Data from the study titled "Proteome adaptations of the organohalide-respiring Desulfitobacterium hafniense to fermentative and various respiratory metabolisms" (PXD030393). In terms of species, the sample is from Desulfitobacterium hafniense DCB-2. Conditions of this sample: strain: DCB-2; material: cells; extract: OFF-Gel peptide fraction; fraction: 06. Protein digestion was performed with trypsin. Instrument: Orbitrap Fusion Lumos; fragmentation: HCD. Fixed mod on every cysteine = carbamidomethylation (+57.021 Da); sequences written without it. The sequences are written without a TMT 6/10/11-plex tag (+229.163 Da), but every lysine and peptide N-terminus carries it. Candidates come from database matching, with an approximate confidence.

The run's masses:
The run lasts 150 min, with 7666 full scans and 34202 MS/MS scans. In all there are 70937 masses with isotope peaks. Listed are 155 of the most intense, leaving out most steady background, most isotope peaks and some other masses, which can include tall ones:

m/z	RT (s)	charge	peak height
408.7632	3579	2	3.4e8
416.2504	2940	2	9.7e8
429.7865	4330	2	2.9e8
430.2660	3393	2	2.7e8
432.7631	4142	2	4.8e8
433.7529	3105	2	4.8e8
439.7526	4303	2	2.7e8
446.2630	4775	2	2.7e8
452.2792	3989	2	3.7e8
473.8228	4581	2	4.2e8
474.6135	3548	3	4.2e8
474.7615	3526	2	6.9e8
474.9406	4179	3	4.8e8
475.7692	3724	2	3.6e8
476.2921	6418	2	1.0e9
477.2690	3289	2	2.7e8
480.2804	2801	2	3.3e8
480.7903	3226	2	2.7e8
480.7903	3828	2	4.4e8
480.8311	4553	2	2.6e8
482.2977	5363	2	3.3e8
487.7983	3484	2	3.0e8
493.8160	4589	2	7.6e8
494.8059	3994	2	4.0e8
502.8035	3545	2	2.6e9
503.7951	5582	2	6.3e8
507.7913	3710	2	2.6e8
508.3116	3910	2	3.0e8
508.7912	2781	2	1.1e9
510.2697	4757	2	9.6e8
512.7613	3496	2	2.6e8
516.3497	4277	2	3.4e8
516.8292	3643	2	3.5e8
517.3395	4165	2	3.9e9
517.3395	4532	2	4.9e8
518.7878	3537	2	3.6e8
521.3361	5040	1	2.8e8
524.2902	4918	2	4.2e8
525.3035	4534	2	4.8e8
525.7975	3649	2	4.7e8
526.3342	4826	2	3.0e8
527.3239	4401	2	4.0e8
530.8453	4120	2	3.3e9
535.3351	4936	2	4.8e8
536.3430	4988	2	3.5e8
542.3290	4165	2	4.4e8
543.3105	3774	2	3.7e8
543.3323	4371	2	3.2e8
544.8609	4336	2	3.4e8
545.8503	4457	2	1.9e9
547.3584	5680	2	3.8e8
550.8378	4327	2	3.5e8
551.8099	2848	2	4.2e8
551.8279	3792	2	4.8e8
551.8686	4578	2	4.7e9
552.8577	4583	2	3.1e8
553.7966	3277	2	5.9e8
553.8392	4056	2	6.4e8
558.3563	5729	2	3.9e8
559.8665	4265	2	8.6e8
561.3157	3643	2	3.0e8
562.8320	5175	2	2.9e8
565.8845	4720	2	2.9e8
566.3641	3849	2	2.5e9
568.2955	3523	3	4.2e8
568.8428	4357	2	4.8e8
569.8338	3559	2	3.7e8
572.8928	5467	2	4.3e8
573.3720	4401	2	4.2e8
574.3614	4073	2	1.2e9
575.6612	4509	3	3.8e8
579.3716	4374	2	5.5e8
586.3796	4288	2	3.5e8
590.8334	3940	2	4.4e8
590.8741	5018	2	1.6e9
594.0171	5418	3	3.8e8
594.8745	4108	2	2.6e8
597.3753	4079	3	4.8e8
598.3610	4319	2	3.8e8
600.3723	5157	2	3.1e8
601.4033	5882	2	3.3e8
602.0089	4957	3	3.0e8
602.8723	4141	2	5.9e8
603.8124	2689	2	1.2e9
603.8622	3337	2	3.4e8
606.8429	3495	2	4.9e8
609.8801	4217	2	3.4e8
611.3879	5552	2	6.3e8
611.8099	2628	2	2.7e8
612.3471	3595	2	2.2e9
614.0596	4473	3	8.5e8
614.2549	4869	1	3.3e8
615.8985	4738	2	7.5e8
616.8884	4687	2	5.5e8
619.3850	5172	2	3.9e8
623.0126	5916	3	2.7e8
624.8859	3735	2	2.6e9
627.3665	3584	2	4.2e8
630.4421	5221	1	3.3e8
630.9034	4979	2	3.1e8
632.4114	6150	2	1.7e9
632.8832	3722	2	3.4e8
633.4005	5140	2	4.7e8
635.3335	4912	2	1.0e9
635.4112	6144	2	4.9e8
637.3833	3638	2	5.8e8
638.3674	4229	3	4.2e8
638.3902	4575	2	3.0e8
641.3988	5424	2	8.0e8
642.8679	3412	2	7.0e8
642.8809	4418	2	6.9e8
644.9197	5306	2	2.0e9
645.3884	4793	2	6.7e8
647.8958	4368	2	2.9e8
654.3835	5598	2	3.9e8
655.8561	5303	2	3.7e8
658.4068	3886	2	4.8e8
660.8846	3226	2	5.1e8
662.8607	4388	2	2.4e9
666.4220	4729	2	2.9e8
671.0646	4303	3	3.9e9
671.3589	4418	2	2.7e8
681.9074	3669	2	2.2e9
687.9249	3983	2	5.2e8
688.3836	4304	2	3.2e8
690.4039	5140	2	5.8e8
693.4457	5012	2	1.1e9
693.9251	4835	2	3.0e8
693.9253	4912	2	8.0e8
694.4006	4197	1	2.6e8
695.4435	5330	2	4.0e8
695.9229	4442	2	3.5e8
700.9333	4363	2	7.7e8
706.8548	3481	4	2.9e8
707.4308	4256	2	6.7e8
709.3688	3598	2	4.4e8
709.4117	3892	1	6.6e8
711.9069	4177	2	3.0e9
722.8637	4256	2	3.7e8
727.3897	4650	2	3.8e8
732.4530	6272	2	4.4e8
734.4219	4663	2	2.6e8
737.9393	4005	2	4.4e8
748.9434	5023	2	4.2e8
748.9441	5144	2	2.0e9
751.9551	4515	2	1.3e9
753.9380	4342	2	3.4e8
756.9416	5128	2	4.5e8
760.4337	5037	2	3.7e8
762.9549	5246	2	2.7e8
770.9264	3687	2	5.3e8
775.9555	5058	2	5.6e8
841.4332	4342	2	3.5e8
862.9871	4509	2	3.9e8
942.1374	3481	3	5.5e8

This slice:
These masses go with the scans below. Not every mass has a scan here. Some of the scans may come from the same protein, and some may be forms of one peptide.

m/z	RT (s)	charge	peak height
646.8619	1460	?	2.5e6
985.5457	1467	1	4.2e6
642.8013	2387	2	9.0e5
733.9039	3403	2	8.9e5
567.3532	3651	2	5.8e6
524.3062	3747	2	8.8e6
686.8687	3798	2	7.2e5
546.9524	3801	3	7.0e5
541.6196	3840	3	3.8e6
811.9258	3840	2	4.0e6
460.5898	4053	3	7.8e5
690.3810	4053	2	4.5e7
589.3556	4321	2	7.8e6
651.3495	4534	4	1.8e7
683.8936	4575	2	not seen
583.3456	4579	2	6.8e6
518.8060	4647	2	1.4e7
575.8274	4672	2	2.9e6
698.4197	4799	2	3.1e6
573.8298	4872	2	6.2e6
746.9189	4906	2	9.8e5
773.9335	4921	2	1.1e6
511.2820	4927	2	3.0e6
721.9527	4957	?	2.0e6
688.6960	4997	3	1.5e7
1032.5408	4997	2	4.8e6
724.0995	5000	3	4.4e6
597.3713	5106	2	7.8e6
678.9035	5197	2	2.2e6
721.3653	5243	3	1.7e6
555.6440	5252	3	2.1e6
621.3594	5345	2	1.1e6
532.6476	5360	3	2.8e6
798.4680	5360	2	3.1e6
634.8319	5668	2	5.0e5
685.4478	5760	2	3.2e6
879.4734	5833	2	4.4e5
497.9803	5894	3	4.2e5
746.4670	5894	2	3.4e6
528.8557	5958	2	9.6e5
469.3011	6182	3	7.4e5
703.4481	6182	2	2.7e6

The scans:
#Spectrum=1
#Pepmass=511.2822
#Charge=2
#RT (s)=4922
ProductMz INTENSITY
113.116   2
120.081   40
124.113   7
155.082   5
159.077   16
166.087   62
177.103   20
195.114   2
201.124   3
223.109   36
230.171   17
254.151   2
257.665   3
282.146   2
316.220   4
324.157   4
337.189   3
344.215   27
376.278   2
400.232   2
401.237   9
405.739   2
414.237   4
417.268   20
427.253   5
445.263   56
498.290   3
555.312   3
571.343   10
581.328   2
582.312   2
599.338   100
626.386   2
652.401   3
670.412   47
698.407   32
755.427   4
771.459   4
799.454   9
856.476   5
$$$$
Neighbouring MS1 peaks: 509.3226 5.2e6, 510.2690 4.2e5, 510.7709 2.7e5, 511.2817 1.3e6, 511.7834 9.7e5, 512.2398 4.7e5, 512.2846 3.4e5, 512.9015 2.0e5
Candidates, best first:
  NTPGVTGF: 99%
From: Transcription termination/antitermination protein NusG (nusG, B8G1U9)
Ion assignments: {"b4": 599.338, "y1": 166.087, "b2": 445.263, "a5": 670.412, "imm. F": 120.081, "y2": 223.109, "b5": 698.407, "b1": 344.215, "a2": 417.268, "whole tag": 230.171, "int TG": 159.077, "a4": 571.343, "b6": 799.454, "int PG": 155.082, "b7": 856.476, "b2-H2O": 427.253, "a1": 316.220, "a6": 771.459, "y3": 324.157, "int VT": 201.124, "b4-H2O": 581.328, "b4-NH3": 582.312, "int PGV": 254.151}

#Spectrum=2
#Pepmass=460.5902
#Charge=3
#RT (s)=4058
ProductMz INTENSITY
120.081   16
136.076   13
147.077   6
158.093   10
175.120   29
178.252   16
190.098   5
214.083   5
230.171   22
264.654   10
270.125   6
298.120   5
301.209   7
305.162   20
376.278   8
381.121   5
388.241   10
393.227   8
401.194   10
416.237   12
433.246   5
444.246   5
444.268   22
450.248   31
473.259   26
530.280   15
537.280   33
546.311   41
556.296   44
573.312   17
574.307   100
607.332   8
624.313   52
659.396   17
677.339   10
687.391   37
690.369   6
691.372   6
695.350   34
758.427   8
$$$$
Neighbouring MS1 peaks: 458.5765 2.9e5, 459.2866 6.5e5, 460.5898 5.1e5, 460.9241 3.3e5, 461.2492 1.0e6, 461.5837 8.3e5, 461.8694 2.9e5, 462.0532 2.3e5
Candidates, best first:
  VDYTVGQNVR: 90%
From: Transcription termination/antitermination protein NusG (nusG, B8G1U9)
Ion assignments: {"y1": 175.120, "whole tag": 230.171, "b2": 444.268, "y5": 573.312, "imm. Y": 136.076, "y1-NH3": 158.093, "b3": 607.332, "b4-H2O": 690.369}

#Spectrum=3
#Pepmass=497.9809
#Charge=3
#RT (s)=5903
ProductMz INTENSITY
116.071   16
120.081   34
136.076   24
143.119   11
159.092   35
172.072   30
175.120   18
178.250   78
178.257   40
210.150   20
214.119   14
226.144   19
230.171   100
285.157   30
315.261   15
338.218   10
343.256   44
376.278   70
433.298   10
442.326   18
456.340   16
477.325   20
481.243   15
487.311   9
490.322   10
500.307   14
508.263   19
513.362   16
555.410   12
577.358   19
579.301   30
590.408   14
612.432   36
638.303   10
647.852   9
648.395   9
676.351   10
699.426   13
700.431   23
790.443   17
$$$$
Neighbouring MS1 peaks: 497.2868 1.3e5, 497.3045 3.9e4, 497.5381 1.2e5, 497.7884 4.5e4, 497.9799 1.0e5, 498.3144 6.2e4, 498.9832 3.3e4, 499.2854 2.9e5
Candidates, best first:
  YDAPILLTK: 99%
From: Ig domain protein group 2 domain protein (Dhaf_1849, B8FQK0)
Ion assignments: {"whole tag": 230.171, "y1": 376.278, "b3": 579.301, "imm. Y": 136.076, "y2": 477.325, "b2": 508.263, "y3": 590.408, "b4": 676.351}

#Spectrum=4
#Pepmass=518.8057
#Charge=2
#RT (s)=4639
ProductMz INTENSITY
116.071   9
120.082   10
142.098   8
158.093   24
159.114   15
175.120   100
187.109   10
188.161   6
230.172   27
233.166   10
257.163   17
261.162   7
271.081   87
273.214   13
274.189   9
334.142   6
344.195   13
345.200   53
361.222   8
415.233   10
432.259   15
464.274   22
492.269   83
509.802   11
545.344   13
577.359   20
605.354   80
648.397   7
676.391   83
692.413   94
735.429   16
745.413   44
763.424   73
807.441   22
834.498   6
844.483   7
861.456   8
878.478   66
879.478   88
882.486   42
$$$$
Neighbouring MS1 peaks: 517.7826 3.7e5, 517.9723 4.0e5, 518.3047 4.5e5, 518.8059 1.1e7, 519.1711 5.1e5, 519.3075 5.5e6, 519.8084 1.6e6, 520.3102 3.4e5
Candidates, best first:
  DFIASVR: 99%
From: Transcription termination/antitermination protein NusG (nusG, B8G1U9)
Ion assignments: {"y1": 175.120, "y6": 692.413, "b4": 676.391, "b2": 492.269, "b3": 605.354, "b5": 763.424, "b1": 345.200, "b5-H2O": 745.413, "whole tag": 230.172, "y1-NH3": 158.093, "a2": 464.274, "a3": 577.359, "y2-NH3": 257.163, "a5": 735.429, "int SV-CO": 159.114, "y4": 432.259, "y5": 545.344, "y3-NH3": 344.195, "prec-H2O++": 509.802, "imm. F": 120.082, "int SV": 187.109, "int FI-CO": 233.166, "y4-NH3": 415.233, "y2": 274.189, "y3": 361.222, "a4": 648.397, "int FI": 261.162, "b6-H2O": 844.483}

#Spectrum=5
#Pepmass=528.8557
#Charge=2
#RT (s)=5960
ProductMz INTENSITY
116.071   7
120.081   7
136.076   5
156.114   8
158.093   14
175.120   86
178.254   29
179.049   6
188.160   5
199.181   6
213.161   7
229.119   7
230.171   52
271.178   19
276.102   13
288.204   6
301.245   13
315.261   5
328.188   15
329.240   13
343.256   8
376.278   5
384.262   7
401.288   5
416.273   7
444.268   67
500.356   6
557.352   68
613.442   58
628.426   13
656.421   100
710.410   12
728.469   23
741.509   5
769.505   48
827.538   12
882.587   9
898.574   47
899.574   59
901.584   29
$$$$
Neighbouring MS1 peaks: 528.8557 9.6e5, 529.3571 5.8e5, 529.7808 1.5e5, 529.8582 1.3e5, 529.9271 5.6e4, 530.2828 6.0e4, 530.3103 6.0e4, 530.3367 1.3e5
Candidates, best first:
  VDLVILR: 99%
From: OmpA/MotB domain protein (Dhaf_4200, B8FTW5)
Ion assignments: {"b4": 656.421, "y1": 175.120, "b3": 557.352, "b2": 444.268, "y5": 613.442, "whole tag": 230.171, "b5": 769.505, "y6": 728.469, "y2-NH3": 271.178, "int DLV": 328.188, "y1-NH3": 158.093, "b1": 329.240, "a4": 628.426, "a1": 301.245, "b6": 882.587, "int LV": 213.161, "int DL": 229.119, "a2": 416.273, "y3-NH3": 384.262, "y2": 288.204, "y4": 500.356, "a5": 741.509, "y3": 401.288}

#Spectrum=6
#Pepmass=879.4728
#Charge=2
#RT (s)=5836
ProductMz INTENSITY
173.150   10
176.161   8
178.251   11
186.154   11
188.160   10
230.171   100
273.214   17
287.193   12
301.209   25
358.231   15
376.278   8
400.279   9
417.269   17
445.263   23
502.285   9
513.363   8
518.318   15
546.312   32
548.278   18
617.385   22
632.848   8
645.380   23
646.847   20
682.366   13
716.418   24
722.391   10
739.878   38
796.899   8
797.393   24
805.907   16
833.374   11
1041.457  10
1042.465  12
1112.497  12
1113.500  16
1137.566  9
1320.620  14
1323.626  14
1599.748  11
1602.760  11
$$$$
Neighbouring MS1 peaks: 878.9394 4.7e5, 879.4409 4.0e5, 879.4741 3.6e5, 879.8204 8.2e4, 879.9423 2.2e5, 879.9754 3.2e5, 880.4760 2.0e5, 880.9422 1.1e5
Candidates, best first:
  GLLGTSYDCWK: 90%
From: Ig domain protein group 2 domain protein (Dhaf_1849, B8FQK0)
Ion assignments: {"whole tag": 230.171, "b1": 287.193, "y3": 722.391, "b2": 400.279, "y1": 376.278, "b3": 513.363}

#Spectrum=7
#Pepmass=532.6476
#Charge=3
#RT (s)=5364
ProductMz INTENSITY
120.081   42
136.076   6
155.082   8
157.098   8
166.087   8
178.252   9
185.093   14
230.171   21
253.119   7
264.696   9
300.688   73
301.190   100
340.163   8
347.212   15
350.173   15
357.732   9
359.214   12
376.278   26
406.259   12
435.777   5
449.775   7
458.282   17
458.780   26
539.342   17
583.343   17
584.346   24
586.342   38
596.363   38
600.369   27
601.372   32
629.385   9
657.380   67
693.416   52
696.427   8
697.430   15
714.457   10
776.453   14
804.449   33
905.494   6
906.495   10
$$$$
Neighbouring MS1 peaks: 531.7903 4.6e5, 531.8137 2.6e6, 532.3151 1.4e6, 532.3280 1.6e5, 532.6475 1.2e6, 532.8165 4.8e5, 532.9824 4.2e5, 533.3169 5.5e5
Candidates, best first:
  EVQAFVPGYK: 99%
From: Acetaldehyde dehydrogenase (Dhaf_1244, B8G186)
Ion assignments: {"b4": 657.380, "y4": 693.416, "imm. F": 120.081, "y3": 596.363, "b3": 586.342, "b5": 804.449, "y1": 376.278, "whole tag": 230.171, "b2": 458.282, "y2": 539.342, "y4++": 347.212, "a5": 776.453, "b1": 359.214, "a4": 629.385, "int PG": 155.082, "imm. Y": 136.076}

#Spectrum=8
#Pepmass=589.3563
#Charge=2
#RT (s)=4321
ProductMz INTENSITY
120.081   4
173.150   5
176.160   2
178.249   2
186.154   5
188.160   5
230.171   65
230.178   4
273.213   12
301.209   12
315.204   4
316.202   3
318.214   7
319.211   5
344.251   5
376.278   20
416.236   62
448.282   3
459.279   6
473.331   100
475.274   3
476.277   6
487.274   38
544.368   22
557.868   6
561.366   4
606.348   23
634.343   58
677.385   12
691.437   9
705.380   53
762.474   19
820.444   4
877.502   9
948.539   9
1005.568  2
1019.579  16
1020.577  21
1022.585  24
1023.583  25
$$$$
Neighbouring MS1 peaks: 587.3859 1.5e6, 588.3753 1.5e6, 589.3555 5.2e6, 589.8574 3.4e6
Candidates, best first:
  ADAFAPK: 99%
From: Ig domain protein group 2 domain protein (Dhaf_1849, B8FQK0)
Ion assignments: {"y2": 473.331, "whole tag": 230.171, "b2": 416.236, "b4": 634.343, "b5": 705.380, "b3": 487.274, "a4": 606.348, "y3": 544.368, "y1": 376.278, "y5": 762.474, "a1": 273.213, "b1": 301.209, "a5": 677.385, "y6": 877.502, "y4": 691.437, "a3": 459.279, "imm. F": 120.081}

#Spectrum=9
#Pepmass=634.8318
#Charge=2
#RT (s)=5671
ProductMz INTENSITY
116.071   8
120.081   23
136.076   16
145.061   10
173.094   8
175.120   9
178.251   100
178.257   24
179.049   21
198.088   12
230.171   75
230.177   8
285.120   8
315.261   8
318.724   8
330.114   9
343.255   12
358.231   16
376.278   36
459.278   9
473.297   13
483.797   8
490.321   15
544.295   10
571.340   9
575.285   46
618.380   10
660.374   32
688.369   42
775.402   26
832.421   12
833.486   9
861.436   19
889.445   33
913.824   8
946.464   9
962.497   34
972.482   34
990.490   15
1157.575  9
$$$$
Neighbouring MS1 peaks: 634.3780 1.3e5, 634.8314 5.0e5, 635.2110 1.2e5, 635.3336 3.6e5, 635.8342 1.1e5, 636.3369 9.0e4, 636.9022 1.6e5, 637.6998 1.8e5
Candidates, best first:
  QCGISGGTIF: 99%
From: Nitrogen regulatory protein P-II (Dhaf_1144, B8G0Y8)
Ion assignments: {"whole tag": 230.171, "b3": 575.285, "b4": 688.369, "b8-H2O": 972.482, "a8": 962.497, "b7": 889.445, "a4": 660.374, "b5": 775.402, "imm. F": 120.081, "b1": 358.231, "b8": 990.490, "b6": 832.421}

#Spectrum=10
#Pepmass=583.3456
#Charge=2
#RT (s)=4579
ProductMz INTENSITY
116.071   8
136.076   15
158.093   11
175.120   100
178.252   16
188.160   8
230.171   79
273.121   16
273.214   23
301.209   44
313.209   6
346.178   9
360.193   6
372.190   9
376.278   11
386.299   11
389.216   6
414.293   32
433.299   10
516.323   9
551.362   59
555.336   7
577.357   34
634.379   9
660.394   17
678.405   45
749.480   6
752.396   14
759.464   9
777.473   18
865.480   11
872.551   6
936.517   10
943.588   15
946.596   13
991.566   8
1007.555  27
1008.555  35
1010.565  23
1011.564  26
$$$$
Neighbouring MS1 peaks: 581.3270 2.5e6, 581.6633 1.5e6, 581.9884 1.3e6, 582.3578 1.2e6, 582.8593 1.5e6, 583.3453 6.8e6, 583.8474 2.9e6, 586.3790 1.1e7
Candidates, best first:
  AIYTVVDR: 99%
From: Nitrogen regulatory protein P-II (Dhaf_1144, B8G0Y8)
Ion assignments: {"y1": 175.120, "whole tag": 230.171, "b4": 678.405, "b1": 301.209, "b3": 577.357, "b2": 414.293, "a1": 273.214, "b5": 777.473, "b4-H2O": 660.394, "y2-NH3": 273.121, "imm. Y": 136.076, "y6": 752.396, "y1-NH3": 158.093, "y7": 865.480, "a2": 386.299, "y3-NH3": 372.190, "b5-H2O": 759.464, "b7": 991.566, "y3": 389.216, "a5": 749.480}

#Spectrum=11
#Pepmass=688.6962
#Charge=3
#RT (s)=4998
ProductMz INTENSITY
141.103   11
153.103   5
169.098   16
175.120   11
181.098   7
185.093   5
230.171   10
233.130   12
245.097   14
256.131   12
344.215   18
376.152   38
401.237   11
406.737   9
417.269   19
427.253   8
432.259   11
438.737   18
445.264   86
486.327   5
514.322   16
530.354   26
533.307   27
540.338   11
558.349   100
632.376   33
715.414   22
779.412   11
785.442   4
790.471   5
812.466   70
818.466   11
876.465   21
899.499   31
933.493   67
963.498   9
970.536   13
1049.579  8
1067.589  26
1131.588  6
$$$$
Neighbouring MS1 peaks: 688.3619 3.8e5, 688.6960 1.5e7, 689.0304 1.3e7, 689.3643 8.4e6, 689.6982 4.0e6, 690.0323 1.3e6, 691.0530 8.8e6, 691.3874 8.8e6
Candidates, best first:
  NTIPYDPASPM[+15.9949]VTSGIR: 99%
From: Serine hydroxymethyltransferase (glyA, B8FZ69)
Ion assignments: {"b3": 558.349, "b2": 445.264, "y8-CH4SO": 812.466, "b6": 933.493, "int PYD": 376.152, "y6": 632.376, "y9-CH4SO": 899.499, "y5": 533.307, "y11-CH4SO": 1067.589, "a3": 530.354, "y7-CH4SO": 715.414, "y8": 876.465, "a2": 417.269, "y8++": 438.737, "b1": 344.215, "int PA": 169.098, "int PM[+15.9949]": 245.097, "y10-CH4SO": 970.536, "int PAS": 256.131, "b3-H2O": 540.338, "y1": 175.120, "y4": 432.259, "int PA-CO": 141.103, "b5": 818.466, "y7": 779.412, "whole tag": 230.171, "y9": 963.498, "y8-CH4SO++": 406.737, "b2-H2O": 427.253, "y11": 1131.588, "int SP": 185.093, "a5": 790.471}

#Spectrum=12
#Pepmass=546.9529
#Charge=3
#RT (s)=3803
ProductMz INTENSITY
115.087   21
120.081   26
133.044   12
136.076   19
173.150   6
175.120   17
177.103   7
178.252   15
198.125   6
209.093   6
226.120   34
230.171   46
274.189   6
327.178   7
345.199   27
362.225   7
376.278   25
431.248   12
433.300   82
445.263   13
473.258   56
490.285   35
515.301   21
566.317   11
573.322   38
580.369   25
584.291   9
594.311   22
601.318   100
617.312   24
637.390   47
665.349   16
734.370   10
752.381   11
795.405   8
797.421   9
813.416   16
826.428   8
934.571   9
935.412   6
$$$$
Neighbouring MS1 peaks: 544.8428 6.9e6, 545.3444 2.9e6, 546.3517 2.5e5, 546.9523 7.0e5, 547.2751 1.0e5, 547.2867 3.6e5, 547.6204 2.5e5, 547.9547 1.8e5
Candidates, best first:
  DQQP[+15.9949]QCGFGK: 70%
  other: 30%
From: Carbon monoxide dehydrogenase (Dhaf_3792, B8FRP8), if the peptide is right
Ion assignments: {"b3": 601.318, "y2": 433.300, "b2": 473.258, "y4": 637.390, "whole tag": 230.171, "a3": 573.322, "b1": 345.199, "imm. F": 120.081, "y1": 376.278, "y3": 580.369, "a2": 445.263, "imm. C(cam)": 133.044, "b3-NH3": 584.291, "y5": 797.421}

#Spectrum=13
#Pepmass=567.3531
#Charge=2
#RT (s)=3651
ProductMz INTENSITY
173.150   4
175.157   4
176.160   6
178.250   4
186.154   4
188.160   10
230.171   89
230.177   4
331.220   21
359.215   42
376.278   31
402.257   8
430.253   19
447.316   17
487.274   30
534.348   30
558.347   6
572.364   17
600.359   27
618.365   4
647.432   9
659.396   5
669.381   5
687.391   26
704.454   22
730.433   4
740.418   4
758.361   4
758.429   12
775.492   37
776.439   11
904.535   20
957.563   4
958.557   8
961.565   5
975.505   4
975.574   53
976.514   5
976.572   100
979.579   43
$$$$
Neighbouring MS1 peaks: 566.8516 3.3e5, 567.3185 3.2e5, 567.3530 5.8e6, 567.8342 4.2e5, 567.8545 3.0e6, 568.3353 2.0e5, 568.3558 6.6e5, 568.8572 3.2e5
Candidates, best first:
  EAGLSAK: 99%
From: indole-3-glycerol-phosphate synthase (Dhaf_4370, B8FVH3)
Ion assignments: {"whole tag": 230.171, "b1": 359.215, "y6": 775.492, "y1": 376.278, "b3": 487.274, "y3": 534.348, "b4": 600.359, "b5": 687.391, "y5": 704.454, "a1": 331.220, "b2": 430.253, "y2": 447.316, "a4": 572.364, "b6": 758.429, "y4": 647.432, "a2": 402.257, "prec-H2O++": 558.347, "a5": 659.396, "b5-H2O": 669.381, "b6-H2O": 740.418, "a6": 730.433}

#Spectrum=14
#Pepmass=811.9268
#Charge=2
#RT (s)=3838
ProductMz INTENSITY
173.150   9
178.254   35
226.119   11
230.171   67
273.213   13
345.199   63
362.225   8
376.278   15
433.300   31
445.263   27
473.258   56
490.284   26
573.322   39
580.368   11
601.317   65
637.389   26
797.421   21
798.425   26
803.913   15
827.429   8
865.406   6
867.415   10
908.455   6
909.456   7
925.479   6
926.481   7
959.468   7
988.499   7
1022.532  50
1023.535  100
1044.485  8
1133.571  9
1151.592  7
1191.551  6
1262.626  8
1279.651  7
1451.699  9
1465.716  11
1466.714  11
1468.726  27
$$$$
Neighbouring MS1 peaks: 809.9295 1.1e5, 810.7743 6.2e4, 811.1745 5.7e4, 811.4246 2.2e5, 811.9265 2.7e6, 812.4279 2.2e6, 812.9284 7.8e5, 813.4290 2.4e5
Candidates, best first:
  DQQPQCGFGK: 99%
From: Carbon monoxide dehydrogenase (Dhaf_3792, B8FRP8)
Ion assignments: {"whole tag": 230.171, "b3": 601.317, "b1": 345.199, "b2": 473.258, "y7": 1022.532, "a3": 573.322, "y2": 433.300, "a2": 445.263, "y4": 637.389, "y5": 797.421, "y1": 376.278, "int QP": 226.119, "y3": 580.368, "y8-NH3": 1133.571, "y6 isotope": 926.481, "y6-NH3 isotope": 909.456, "y6": 925.479, "y6-NH3": 908.455}

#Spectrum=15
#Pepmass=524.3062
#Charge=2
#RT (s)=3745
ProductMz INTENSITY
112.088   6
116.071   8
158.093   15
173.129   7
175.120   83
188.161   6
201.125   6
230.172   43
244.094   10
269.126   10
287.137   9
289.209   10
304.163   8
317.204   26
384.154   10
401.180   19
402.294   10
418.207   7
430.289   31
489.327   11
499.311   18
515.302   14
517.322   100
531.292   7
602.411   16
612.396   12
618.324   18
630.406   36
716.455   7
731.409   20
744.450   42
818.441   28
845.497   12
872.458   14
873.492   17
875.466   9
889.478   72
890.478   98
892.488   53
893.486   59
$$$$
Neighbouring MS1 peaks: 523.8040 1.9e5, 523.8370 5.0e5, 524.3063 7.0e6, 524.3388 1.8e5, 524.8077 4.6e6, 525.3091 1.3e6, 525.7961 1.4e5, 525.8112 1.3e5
Candidates, best first:
  SLSINER: 99%
From: Nitrite and sulphite reductase 4Fe-4S region (Dhaf_0868, B8FX45)
Ion assignments: {"b3": 517.322, "y1": 175.120, "whole tag": 230.172, "b5": 744.450, "b4": 630.406, "b2": 430.289, "b1": 317.204, "y6": 731.409, "y3-NH3": 401.180, "b3-H2O": 499.311, "y5": 618.324, "b6": 873.492, "a4": 602.411, "y1-NH3": 158.093, "prec-H2O++": 515.302, "b4-H2O": 612.396, "a6": 845.497, "a3": 489.327, "a2": 402.294, "a1": 289.209, "int NE": 244.094, "y2-NH3": 287.137, "y2": 304.163, "int LS-CO": 173.129, "a5": 716.455, "y4": 531.292, "y3": 418.207, "imm. R-NH3": 112.088, "int LS": 201.125}

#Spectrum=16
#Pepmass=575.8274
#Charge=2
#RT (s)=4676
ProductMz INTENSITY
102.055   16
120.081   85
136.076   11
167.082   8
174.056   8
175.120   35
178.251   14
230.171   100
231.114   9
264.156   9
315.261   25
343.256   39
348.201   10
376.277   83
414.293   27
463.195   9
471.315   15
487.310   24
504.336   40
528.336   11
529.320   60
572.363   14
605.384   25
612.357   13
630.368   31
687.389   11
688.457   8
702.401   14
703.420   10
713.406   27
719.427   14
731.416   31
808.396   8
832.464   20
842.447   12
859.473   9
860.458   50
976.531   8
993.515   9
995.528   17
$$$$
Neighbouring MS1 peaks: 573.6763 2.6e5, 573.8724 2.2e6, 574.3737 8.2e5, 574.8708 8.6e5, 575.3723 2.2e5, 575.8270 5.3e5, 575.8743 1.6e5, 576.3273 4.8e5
Candidates, best first:
  IQTVW[+3.9949]DR: 90%
From: Carbon monoxide dehydrogenase (Dhaf_3792, B8FRP8)
Ion assignments: {"whole tag": 230.171, "b1": 343.256, "y1": 175.120, "a1": 315.261, "b2": 471.315, "b3": 572.363, "y3-NH3": 463.195, "b6": 976.531, "y6": 808.396}

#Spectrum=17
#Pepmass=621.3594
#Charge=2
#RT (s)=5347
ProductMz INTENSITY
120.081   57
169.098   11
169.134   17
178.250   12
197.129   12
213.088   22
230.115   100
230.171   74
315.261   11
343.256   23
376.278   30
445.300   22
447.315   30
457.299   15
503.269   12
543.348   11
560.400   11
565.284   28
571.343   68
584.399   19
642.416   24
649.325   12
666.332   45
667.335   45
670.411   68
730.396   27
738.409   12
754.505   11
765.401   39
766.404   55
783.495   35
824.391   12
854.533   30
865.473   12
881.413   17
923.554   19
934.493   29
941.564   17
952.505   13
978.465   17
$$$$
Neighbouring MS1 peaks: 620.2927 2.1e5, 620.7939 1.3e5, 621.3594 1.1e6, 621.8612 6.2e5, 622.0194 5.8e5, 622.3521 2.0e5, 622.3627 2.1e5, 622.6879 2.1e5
Candidates, best first:
  INNVLASAPN: 99%
From: OmpA/MotB domain protein (Dhaf_4200, B8FTW5)
Ion assignments: {"y2": 230.115, "whole tag": 230.171, "b4": 670.411, "b3": 571.343, "b5": 783.495, "b6": 854.533, "a4": 642.416, "b1": 343.256, "y2-NH3": 213.088, "b7-H2O": 923.554, "b7": 941.564, "b2": 457.299, "a1": 315.261, "a3": 543.348}

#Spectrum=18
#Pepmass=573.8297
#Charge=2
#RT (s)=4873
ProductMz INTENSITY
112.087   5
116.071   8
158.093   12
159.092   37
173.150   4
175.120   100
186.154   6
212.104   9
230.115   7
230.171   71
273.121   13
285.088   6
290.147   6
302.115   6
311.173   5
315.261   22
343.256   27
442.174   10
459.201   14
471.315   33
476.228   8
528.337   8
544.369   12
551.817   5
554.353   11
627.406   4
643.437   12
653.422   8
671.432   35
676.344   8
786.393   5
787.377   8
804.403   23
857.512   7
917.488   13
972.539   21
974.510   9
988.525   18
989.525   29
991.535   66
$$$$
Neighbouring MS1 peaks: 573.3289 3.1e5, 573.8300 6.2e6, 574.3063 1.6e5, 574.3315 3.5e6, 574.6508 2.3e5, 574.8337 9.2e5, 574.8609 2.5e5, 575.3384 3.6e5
Against scan 16, this peptide measures about 4.00 Da lighter. Recurring here: scan 16's b1, b2 and y1. Shifted by that mass: scan 16's b6 to 972.539, y6 to 804.403.
Candidates, best first:
  IQTVWDR: 98%
From: Carbon monoxide dehydrogenase (Dhaf_3792, B8FRP8)
Ion assignments: {"y1": 175.120, "whole tag": 230.171, "imm. W": 159.092, "b4": 671.432, "b2": 471.315, "b1": 343.256, "y6": 804.403, "a1": 315.261, "b6": 972.539, "y3-NH3": 459.201, "y2-NH3": 273.121, "a4": 643.437, "y1-NH3": 158.093, "a3": 544.369, "b3-H2O": 554.353, "int QT-H2O": 212.104, "b4-H2O": 653.422, "y3": 476.228, "y5": 676.344, "y6-NH3": 787.377, "int QT": 230.115, "b5": 857.512, "int WD": 302.115, "y2": 290.147, "imm. R-NH3": 112.087, "y6-H2O": 786.393}

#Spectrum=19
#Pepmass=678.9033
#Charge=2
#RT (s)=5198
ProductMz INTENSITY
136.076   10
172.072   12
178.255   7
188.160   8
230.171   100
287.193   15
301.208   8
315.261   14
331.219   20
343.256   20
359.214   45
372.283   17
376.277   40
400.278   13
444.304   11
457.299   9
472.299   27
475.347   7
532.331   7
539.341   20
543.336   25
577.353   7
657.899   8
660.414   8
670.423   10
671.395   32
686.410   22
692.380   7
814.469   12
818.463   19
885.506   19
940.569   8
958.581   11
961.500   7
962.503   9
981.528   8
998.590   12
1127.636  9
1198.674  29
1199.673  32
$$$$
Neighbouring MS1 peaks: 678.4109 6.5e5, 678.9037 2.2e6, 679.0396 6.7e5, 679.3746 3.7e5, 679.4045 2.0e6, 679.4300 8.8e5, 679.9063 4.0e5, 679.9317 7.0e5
Candidates, best first:
  ELAQFYK: 99%
From: Peptidyl-tRNA hydrolase (pth, B8FZA5)
Ion assignments: {"whole tag": 230.171, "b1": 359.214, "y1": 376.277, "b4": 671.395, "b2": 472.299, "b3": 543.336, "y3": 686.410, "y2": 539.341, "a1": 331.219, "b5": 818.463, "y5": 885.506, "y6": 998.590, "y4": 814.469, "a2": 444.304, "imm. Y": 136.076, "b6": 981.528}

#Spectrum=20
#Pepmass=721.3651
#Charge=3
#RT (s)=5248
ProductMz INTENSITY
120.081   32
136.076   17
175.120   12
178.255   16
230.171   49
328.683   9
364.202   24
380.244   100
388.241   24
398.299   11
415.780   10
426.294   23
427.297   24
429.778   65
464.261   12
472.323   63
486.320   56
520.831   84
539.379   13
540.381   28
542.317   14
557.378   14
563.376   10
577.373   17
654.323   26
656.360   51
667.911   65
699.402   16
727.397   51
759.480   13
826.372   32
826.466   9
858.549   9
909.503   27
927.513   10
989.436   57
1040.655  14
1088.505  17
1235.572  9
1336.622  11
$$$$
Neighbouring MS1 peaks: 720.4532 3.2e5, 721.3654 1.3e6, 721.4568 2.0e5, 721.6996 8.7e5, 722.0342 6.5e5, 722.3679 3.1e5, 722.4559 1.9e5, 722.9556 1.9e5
Candidates, best first:
  GTPGNAVTFVYGDSYAASR: 99%
From: Transport permease protein (Dhaf_4466, B8FVR7)
Ion assignments: {"y9": 989.436, "b6": 727.397, "b5": 656.360, "whole tag": 230.171, "imm. F": 120.081, "y8": 826.372, "b8-H2O": 909.503, "y6": 654.323, "b2": 388.241, "y10": 1088.505, "imm. Y": 136.076, "a6": 699.402, "b4": 542.317, "y1": 175.120, "y12": 1336.622, "b8": 927.513, "y11": 1235.572, "b7": 826.466}

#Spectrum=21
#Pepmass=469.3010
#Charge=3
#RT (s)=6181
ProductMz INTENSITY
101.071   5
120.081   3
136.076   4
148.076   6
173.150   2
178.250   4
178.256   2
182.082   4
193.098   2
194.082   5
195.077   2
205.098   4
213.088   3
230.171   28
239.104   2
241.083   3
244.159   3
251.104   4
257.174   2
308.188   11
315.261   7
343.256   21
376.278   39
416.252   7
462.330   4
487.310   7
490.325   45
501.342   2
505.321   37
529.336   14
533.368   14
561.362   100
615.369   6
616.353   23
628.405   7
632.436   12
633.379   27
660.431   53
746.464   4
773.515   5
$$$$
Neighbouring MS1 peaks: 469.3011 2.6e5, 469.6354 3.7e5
Candidates, best first:
  LFAVIQEK: 99%
From: Carbon monoxide dehydrogenase (Dhaf_3792, B8FRP8)
Ion assignments: {"b3": 561.362, "b4": 660.431, "b2": 490.325, "y1": 376.278, "y2": 505.321, "whole tag": 230.171, "y3": 633.379, "y3-NH3": 616.353, "b1": 343.256, "a3": 533.368, "a4": 632.436, "y3-H2O++": 308.188, "a1": 315.261, "y2-H2O": 487.310, "y3-H2O": 615.369, "b5": 773.515, "imm. Q": 101.071, "a2": 462.330, "y4": 746.464, "y2-H2O++": 244.159, "imm. F": 120.081}

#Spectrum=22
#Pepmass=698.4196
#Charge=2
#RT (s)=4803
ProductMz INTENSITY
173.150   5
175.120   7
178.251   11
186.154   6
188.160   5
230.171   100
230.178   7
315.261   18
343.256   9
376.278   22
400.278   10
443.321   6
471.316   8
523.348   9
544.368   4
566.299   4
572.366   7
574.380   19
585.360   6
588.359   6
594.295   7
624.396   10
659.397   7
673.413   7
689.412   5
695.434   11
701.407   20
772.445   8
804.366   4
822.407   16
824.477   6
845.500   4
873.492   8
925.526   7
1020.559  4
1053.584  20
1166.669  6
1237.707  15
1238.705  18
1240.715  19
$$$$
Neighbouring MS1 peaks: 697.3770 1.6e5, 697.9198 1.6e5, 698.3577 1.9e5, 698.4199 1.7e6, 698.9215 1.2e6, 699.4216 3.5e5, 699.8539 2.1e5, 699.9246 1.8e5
Candidates, best first:
  IGATEATFK: 99%
From: Ig domain protein group 2 domain protein (Dhaf_1849, B8FQK0)
Ion assignments: {"whole tag": 230.171, "y1": 376.278, "b5": 701.407, "y8": 1053.584, "a1": 315.261, "y4": 695.434, "b2": 400.278, "y3": 624.396, "y2": 523.348, "b1": 343.256, "b6": 772.445, "b7": 873.492, "b3": 471.316, "a5": 673.413, "b4": 572.366, "y6": 925.526, "a3": 443.321, "y5": 824.477, "prec-H2O++": 689.412, "b8": 1020.559, "a7": 845.500, "a4": 544.368}

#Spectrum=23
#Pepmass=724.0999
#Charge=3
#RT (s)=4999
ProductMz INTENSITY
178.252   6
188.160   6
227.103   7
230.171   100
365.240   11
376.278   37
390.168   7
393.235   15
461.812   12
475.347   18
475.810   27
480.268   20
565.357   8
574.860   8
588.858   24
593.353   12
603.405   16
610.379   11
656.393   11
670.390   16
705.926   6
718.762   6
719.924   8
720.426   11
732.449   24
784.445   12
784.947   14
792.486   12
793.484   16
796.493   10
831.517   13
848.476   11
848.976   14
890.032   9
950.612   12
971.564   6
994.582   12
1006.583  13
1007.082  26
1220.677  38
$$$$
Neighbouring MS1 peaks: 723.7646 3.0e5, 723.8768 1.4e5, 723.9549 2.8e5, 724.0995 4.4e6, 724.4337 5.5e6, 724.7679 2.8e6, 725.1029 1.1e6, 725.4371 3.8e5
Candidates, best first:
  YSLKPEYVEQVK: 99%
From: Nitrite and sulphite reductase 4Fe-4S region (Dhaf_0868, B8FX45)
Ion assignments: {"whole tag": 230.171, "y8": 1220.677, "y1": 376.278, "b4++": 475.810, "b6++": 588.858, "y4": 732.449, "b2": 480.268, "y2": 475.347, "b7++": 670.390, "y3": 603.405, "b1": 393.235, "b9++ isotope": 784.947, "b10++ isotope": 848.976, "y5": 831.517, "y6": 994.582, "b4": 950.612, "b9++": 784.445, "b3": 593.353, "b10++": 848.476, "a1": 365.240, "b8++ isotope": 720.426, "a3": 565.357, "b8++": 719.924, "int PE": 227.103, "int PEY": 390.168}

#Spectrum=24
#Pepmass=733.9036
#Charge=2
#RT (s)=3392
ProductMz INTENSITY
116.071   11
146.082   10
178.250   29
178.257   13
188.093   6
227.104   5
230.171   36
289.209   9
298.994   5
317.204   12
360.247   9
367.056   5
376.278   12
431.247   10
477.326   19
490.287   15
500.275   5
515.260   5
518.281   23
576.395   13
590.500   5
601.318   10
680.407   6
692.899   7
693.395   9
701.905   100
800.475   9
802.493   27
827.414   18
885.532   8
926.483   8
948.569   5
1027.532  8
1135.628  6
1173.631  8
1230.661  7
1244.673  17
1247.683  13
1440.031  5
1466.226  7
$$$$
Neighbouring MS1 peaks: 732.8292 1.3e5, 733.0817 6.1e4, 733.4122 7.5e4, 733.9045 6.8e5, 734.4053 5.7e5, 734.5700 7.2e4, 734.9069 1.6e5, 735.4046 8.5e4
Candidates, best first:
  SNSM[+15.9949]PEVTK: 99%
From: Ig domain protein group 2 domain protein (Dhaf_1849, B8FQK0)
Ion assignments: {"prec-CH4SO++": 701.905, "whole tag": 230.171, "y5": 802.493, "b3": 518.281, "y2": 477.326, "b6-CH4SO": 827.414, "a3": 490.287, "y3": 576.395, "y1": 376.278, "b1": 317.204, "b2": 431.247, "b4-CH4SO": 601.318, "a1": 289.209, "b7-CH4SO": 926.483, "y6-CH4SO": 885.532, "b8-CH4SO": 1027.532, "b3-H2O": 500.275}

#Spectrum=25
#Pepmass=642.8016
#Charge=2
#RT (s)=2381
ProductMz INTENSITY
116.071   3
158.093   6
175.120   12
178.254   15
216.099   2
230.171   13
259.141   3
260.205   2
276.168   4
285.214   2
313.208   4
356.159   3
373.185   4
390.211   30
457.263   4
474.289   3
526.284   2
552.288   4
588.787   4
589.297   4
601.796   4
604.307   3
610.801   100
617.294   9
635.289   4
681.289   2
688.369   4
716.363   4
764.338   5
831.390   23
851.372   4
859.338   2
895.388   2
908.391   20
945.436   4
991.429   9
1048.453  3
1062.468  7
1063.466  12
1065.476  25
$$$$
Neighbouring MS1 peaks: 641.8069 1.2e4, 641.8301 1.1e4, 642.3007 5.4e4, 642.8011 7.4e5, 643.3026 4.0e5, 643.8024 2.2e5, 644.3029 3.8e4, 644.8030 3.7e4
Candidates, best first:
  M[+15.9949]GSCVDNTR: 99%
From: Carbon monoxide dehydrogenase (Dhaf_3792, B8FRP8)
Ion assignments: {"prec-CH4SO++": 610.801, "y3": 390.211, "b6-CH4SO": 831.390, "y8": 908.391, "whole tag": 230.171, "y1": 175.120, "b4-CH4SO": 617.294, "b7-H2O": 991.429, "y1-NH3": 158.093, "y6": 764.338, "b7-CH4SO": 945.436, "y7": 851.372, "y2": 276.168, "b5-CH4SO": 716.363, "y3-NH3": 373.185, "b3-CH4SO": 457.263, "y2-NH3": 259.141, "y5": 604.307, "b4": 681.289, "b6": 895.388}

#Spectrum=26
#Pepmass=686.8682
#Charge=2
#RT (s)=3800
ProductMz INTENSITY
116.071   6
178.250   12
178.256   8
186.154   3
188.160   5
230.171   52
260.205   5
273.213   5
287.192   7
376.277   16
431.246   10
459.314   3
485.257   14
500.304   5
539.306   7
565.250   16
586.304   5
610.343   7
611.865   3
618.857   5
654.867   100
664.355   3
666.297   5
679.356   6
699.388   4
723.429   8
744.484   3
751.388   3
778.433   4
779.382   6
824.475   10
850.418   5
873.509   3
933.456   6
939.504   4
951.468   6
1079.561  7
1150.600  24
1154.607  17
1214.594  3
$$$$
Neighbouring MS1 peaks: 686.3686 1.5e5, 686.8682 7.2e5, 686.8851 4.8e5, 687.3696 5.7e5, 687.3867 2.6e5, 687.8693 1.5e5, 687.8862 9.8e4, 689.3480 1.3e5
Candidates, best first:
  GM[+15.9949]DTLAM[+31.9898]K: 40%
  other: 60%
From: Serine hydroxymethyltransferase (glyA, B8FZ69), if the peptide is right
Ion assignments: {"prec-CH4SO++": 654.867, "whole tag": 230.171, "y1": 376.277, "b3-CH4SO": 485.257, "y5": 824.475, "y4": 723.429, "b1": 287.192, "y3": 610.343, "y2": 539.306, "b7-CH4SO": 933.456, "b4-CH4SO": 586.304, "y6": 939.504, "b5-CH4SO": 699.388}

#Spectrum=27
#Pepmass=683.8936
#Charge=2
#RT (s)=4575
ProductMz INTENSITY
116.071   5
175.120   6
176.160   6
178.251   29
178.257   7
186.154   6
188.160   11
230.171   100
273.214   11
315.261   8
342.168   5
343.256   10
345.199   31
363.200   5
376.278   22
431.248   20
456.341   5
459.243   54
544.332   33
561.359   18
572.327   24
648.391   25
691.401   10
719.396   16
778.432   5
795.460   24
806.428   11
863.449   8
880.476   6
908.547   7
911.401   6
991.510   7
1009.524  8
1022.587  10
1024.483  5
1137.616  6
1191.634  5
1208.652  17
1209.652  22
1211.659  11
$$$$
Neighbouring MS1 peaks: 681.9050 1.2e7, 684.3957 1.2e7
Candidates, best first:
  DNIFSGQK: 99%
From: Iron-containing alcohol dehydrogenase (Dhaf_0588, B8FV08)
Ion assignments: {"whole tag": 230.171, "b2": 459.243, "a3": 544.332, "b1": 345.199, "y4": 648.391, "y5": 795.460, "b3": 572.327, "y1": 376.278, "a2": 431.248, "y3": 561.359, "b4": 719.396, "b5": 806.428, "y7": 1022.587, "a4": 691.401, "b6": 863.449, "b7": 991.510, "y6": 908.547, "y5-NH3": 778.432}

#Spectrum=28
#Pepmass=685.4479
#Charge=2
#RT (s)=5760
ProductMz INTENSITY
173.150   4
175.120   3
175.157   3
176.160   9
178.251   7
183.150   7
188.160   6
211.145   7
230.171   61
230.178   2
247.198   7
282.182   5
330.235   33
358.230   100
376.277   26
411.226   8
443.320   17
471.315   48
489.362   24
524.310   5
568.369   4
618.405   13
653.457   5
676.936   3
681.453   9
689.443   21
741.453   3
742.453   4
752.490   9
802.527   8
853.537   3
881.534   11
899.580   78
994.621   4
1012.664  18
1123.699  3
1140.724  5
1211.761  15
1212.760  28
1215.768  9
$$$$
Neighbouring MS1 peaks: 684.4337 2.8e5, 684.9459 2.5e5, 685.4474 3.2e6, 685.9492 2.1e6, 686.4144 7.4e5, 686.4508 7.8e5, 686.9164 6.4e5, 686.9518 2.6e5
Candidates, best first:
  QLPLAELK: 99%
From: indole-3-glycerol-phosphate synthase (Dhaf_4370, B8FVH3)
Ion assignments: {"b1": 358.230, "y6": 899.580, "whole tag": 230.171, "b2": 471.315, "a1": 330.235, "y1": 376.277, "y2": 489.362, "y4": 689.443, "y7": 1012.664, "a2": 443.320, "y3": 618.405, "b6": 881.534, "b5": 752.490, "b4": 681.453, "y5": 802.527, "int PLAE": 411.226, "int LP-CO": 183.150, "int LP": 211.145, "int PLA": 282.182, "int PLAEL": 524.310, "a4": 653.457, "b7": 994.621, "b3": 568.369, "prec-NH3++": 676.936, "a6": 853.537}

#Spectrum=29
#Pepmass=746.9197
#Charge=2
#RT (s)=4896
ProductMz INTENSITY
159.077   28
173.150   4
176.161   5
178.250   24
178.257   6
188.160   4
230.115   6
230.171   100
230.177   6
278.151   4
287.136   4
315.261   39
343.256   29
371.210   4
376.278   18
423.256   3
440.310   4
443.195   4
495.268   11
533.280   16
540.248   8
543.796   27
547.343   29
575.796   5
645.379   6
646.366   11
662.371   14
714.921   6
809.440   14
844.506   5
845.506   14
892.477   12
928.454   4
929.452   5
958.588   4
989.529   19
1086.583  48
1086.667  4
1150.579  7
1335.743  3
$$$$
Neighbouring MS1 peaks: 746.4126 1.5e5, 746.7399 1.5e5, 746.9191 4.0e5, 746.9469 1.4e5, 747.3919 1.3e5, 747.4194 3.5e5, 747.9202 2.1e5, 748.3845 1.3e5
Candidates, best first:
  IPPM[+15.9949]FDGNK: 90%
From: Acetaldehyde dehydrogenase (Dhaf_1244, B8G186)
Ion assignments: {"whole tag": 230.171, "y8-CH4SO": 1086.583, "a1": 315.261, "b1": 343.256, "y3": 547.343, "y8-CH4SO++": 543.796, "y7-CH4SO": 989.529, "y1": 376.278, "y5": 809.440, "y4": 662.371, "y6-CH4SO": 892.477, "y8": 1150.579, "prec-CH4SO++": 714.921, "y8++": 575.796, "b2": 440.310}

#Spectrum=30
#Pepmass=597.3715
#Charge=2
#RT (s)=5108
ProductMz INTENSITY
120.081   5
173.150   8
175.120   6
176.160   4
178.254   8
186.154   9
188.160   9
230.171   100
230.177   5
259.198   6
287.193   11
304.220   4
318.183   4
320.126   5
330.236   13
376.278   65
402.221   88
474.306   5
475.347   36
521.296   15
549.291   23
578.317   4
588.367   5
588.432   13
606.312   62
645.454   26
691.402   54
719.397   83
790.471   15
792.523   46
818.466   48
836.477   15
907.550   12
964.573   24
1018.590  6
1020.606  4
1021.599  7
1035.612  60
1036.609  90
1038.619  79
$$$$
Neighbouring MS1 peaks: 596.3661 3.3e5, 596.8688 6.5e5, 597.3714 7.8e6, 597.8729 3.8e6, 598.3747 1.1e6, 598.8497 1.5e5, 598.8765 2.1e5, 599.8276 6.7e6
Candidates, best first:
  GDFGLVK: 99%
From: Superoxide dismutase (Dhaf_1236, B8G178)
Ion assignments: {"whole tag": 230.171, "b2": 402.221, "b5": 719.397, "y1": 376.278, "b4": 606.312, "a5": 691.402, "b6": 818.466, "y5": 792.523, "y2": 475.347, "y4": 645.454, "b3": 549.291, "a6": 790.471, "a3": 521.296, "y3": 588.432, "y6": 907.550, "b1": 287.193, "a1": 259.198, "imm. F": 120.081, "int DFG": 320.126, "prec-H2O++": 588.367, "a4": 578.317, "int FGL": 318.183}

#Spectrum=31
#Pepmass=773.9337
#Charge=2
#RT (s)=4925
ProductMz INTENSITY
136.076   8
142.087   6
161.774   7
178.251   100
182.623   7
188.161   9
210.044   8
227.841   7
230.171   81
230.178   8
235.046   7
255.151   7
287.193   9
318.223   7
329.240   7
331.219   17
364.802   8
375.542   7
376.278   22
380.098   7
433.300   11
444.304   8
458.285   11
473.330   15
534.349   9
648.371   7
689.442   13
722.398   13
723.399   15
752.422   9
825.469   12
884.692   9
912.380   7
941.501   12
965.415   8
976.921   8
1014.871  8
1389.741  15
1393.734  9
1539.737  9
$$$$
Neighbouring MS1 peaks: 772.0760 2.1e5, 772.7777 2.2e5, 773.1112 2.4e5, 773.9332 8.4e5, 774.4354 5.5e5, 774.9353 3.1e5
Candidates, best first:
  TIYDGSFTGK: 90%
From: Uncharacterized protein (Dhaf_1580, B8FPA5)
Ion assignments: {"whole tag": 230.171, "y1": 376.278, "b1": 331.219, "b4": 722.398, "y6": 825.469, "y2": 433.300, "y3": 534.349, "b2": 444.304, "imm. Y": 136.076}

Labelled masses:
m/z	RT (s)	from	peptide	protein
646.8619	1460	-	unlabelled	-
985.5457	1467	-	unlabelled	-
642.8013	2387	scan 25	M[+15.9949]GSCVDNTR	Carbon monoxide dehydrogenase (B8FRP8)
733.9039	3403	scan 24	SNSM[+15.9949]PEVTK	Ig domain protein group 2 domain protein (B8FQK0)
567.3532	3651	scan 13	EAGLSAK	indole-3-glycerol-phosphate synthase (B8FVH3)
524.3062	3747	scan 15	SLSINER	Nitrite and sulphite reductase 4Fe-4S region (B8FX45)
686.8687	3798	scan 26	GM[+15.9949]DTLAM[+31.9898]K (only a guess)	glyA, if the peptide is right
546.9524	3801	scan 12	DQQP[+15.9949]QCGFGK (uncertain)	Carbon monoxide dehydrogenase (B8FRP8), if the peptide is right
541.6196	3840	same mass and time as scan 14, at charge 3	DQQPQCGFGK	Carbon monoxide dehydrogenase (B8FRP8)
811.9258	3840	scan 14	DQQPQCGFGK	Carbon monoxide dehydrogenase (B8FRP8)
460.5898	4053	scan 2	VDYTVGQNVR	nusG
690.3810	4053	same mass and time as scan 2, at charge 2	VDYTVGQNVR	nusG
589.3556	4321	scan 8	ADAFAPK	Ig domain protein group 2 domain protein (B8FQK0)
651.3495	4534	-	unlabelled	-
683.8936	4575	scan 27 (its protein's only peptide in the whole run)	DNIFSGQK	Iron-containing alcohol dehydrogenase (B8FV08) (rests on one peptide)
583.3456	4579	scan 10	AIYTVVDR	Nitrogen regulatory protein P-II (B8G0Y8)
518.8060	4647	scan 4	DFIASVR	nusG
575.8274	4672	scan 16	IQTVW[+3.9949]DR	Carbon monoxide dehydrogenase (B8FRP8)
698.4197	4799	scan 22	IGATEATFK	Ig domain protein group 2 domain protein (B8FQK0)
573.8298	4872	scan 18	IQTVWDR	Carbon monoxide dehydrogenase (B8FRP8)
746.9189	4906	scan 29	IPPM[+15.9949]FDGNK	Dhaf_1244
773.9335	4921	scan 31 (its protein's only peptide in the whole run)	TIYDGSFTGK	Uncharacterized protein (B8FPA5) (rests on one peptide)
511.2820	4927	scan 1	NTPGVTGF	nusG
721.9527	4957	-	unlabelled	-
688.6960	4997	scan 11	NTIPYDPASPM[+15.9949]VTSGIR	glyA
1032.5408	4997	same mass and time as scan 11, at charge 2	NTIPYDPASPM[+15.9949]VTSGIR	glyA
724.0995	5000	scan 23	YSLKPEYVEQVK	Nitrite and sulphite reductase 4Fe-4S region (B8FX45)
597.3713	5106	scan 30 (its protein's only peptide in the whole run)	GDFGLVK	Superoxide dismutase (B8G178) (rests on one peptide)
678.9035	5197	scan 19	ELAQFYK	pth
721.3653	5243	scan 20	GTPGNAVTFVYGDSYAASR	Transport permease protein (B8FVR7)
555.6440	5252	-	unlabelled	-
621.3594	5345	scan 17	INNVLASAPN	OmpA/MotB domain protein (B8FTW5)
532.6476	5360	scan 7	EVQAFVPGYK	Dhaf_1244
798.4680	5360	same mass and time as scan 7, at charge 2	EVQAFVPGYK	Dhaf_1244
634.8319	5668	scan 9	QCGISGGTIF	Nitrogen regulatory protein P-II (B8G0Y8)
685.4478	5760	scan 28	QLPLAELK	indole-3-glycerol-phosphate synthase (B8FVH3)
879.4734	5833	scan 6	GLLGTSYDCWK	Ig domain protein group 2 domain protein (B8FQK0)
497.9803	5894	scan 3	YDAPILLTK	Ig domain protein group 2 domain protein (B8FQK0)
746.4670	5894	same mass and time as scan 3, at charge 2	YDAPILLTK	Ig domain protein group 2 domain protein (B8FQK0)
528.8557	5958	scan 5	VDLVILR	OmpA/MotB domain protein (B8FTW5)
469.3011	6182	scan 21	LFAVIQEK	Carbon monoxide dehydrogenase (B8FRP8)
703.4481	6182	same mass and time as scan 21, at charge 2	LFAVIQEK	Carbon monoxide dehydrogenase (B8FRP8)

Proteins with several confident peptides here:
- Scans 1, 2 and 4: 3 peptides of Transcription termination/antitermination protein NusG (nusG, B8G1U9). These scans cover residues 81-88, 119-128 and 136-142 of its 175 residues.
- Scans 3, 6, 8, 22 and 24: 5 peptides of Ig domain protein group 2 domain protein (Dhaf_1849, B8FQK0). These scans cover residues 113-130, 480-488, 506-512 and 582-592 of its 600 residues.
- Scans 5 and 17: 2 peptides of OmpA/MotB domain protein (Dhaf_4200, B8FTW5). These scans cover residues 165-174 and 245-251 of its 275 residues.
- Scans 7 and 29: 2 peptides of Acetaldehyde dehydrogenase (Dhaf_1244, B8G186). These scans cover residues 232-241 and 244-252 of its 297 residues.
- Scans 9 and 10: 2 peptides of Nitrogen regulatory protein P-II (Dhaf_1144, B8G0Y8). These scans cover residues 31-40 and 125-132 of its 221 residues.
- Scans 13 and 28: 2 peptides of indole-3-glycerol-phosphate synthase (Dhaf_4370, B8FVH3). These scans cover residues 21-28 and 257-263 of its 270 residues.
- Scans 14, 16, 18, 21 and 25: 4 peptides of Carbon monoxide dehydrogenase (Dhaf_3792, B8FRP8). These scans cover residues 23-29, 32-41, 524-532 and 622-629 of its 635 residues. Scan 12 may belong here too.
- Scans 15 and 23: 2 peptides of Nitrite and sulphite reductase 4Fe-4S region (Dhaf_0868, B8FX45). These scans cover residues 2-8 and 102-113 of its 352 residues.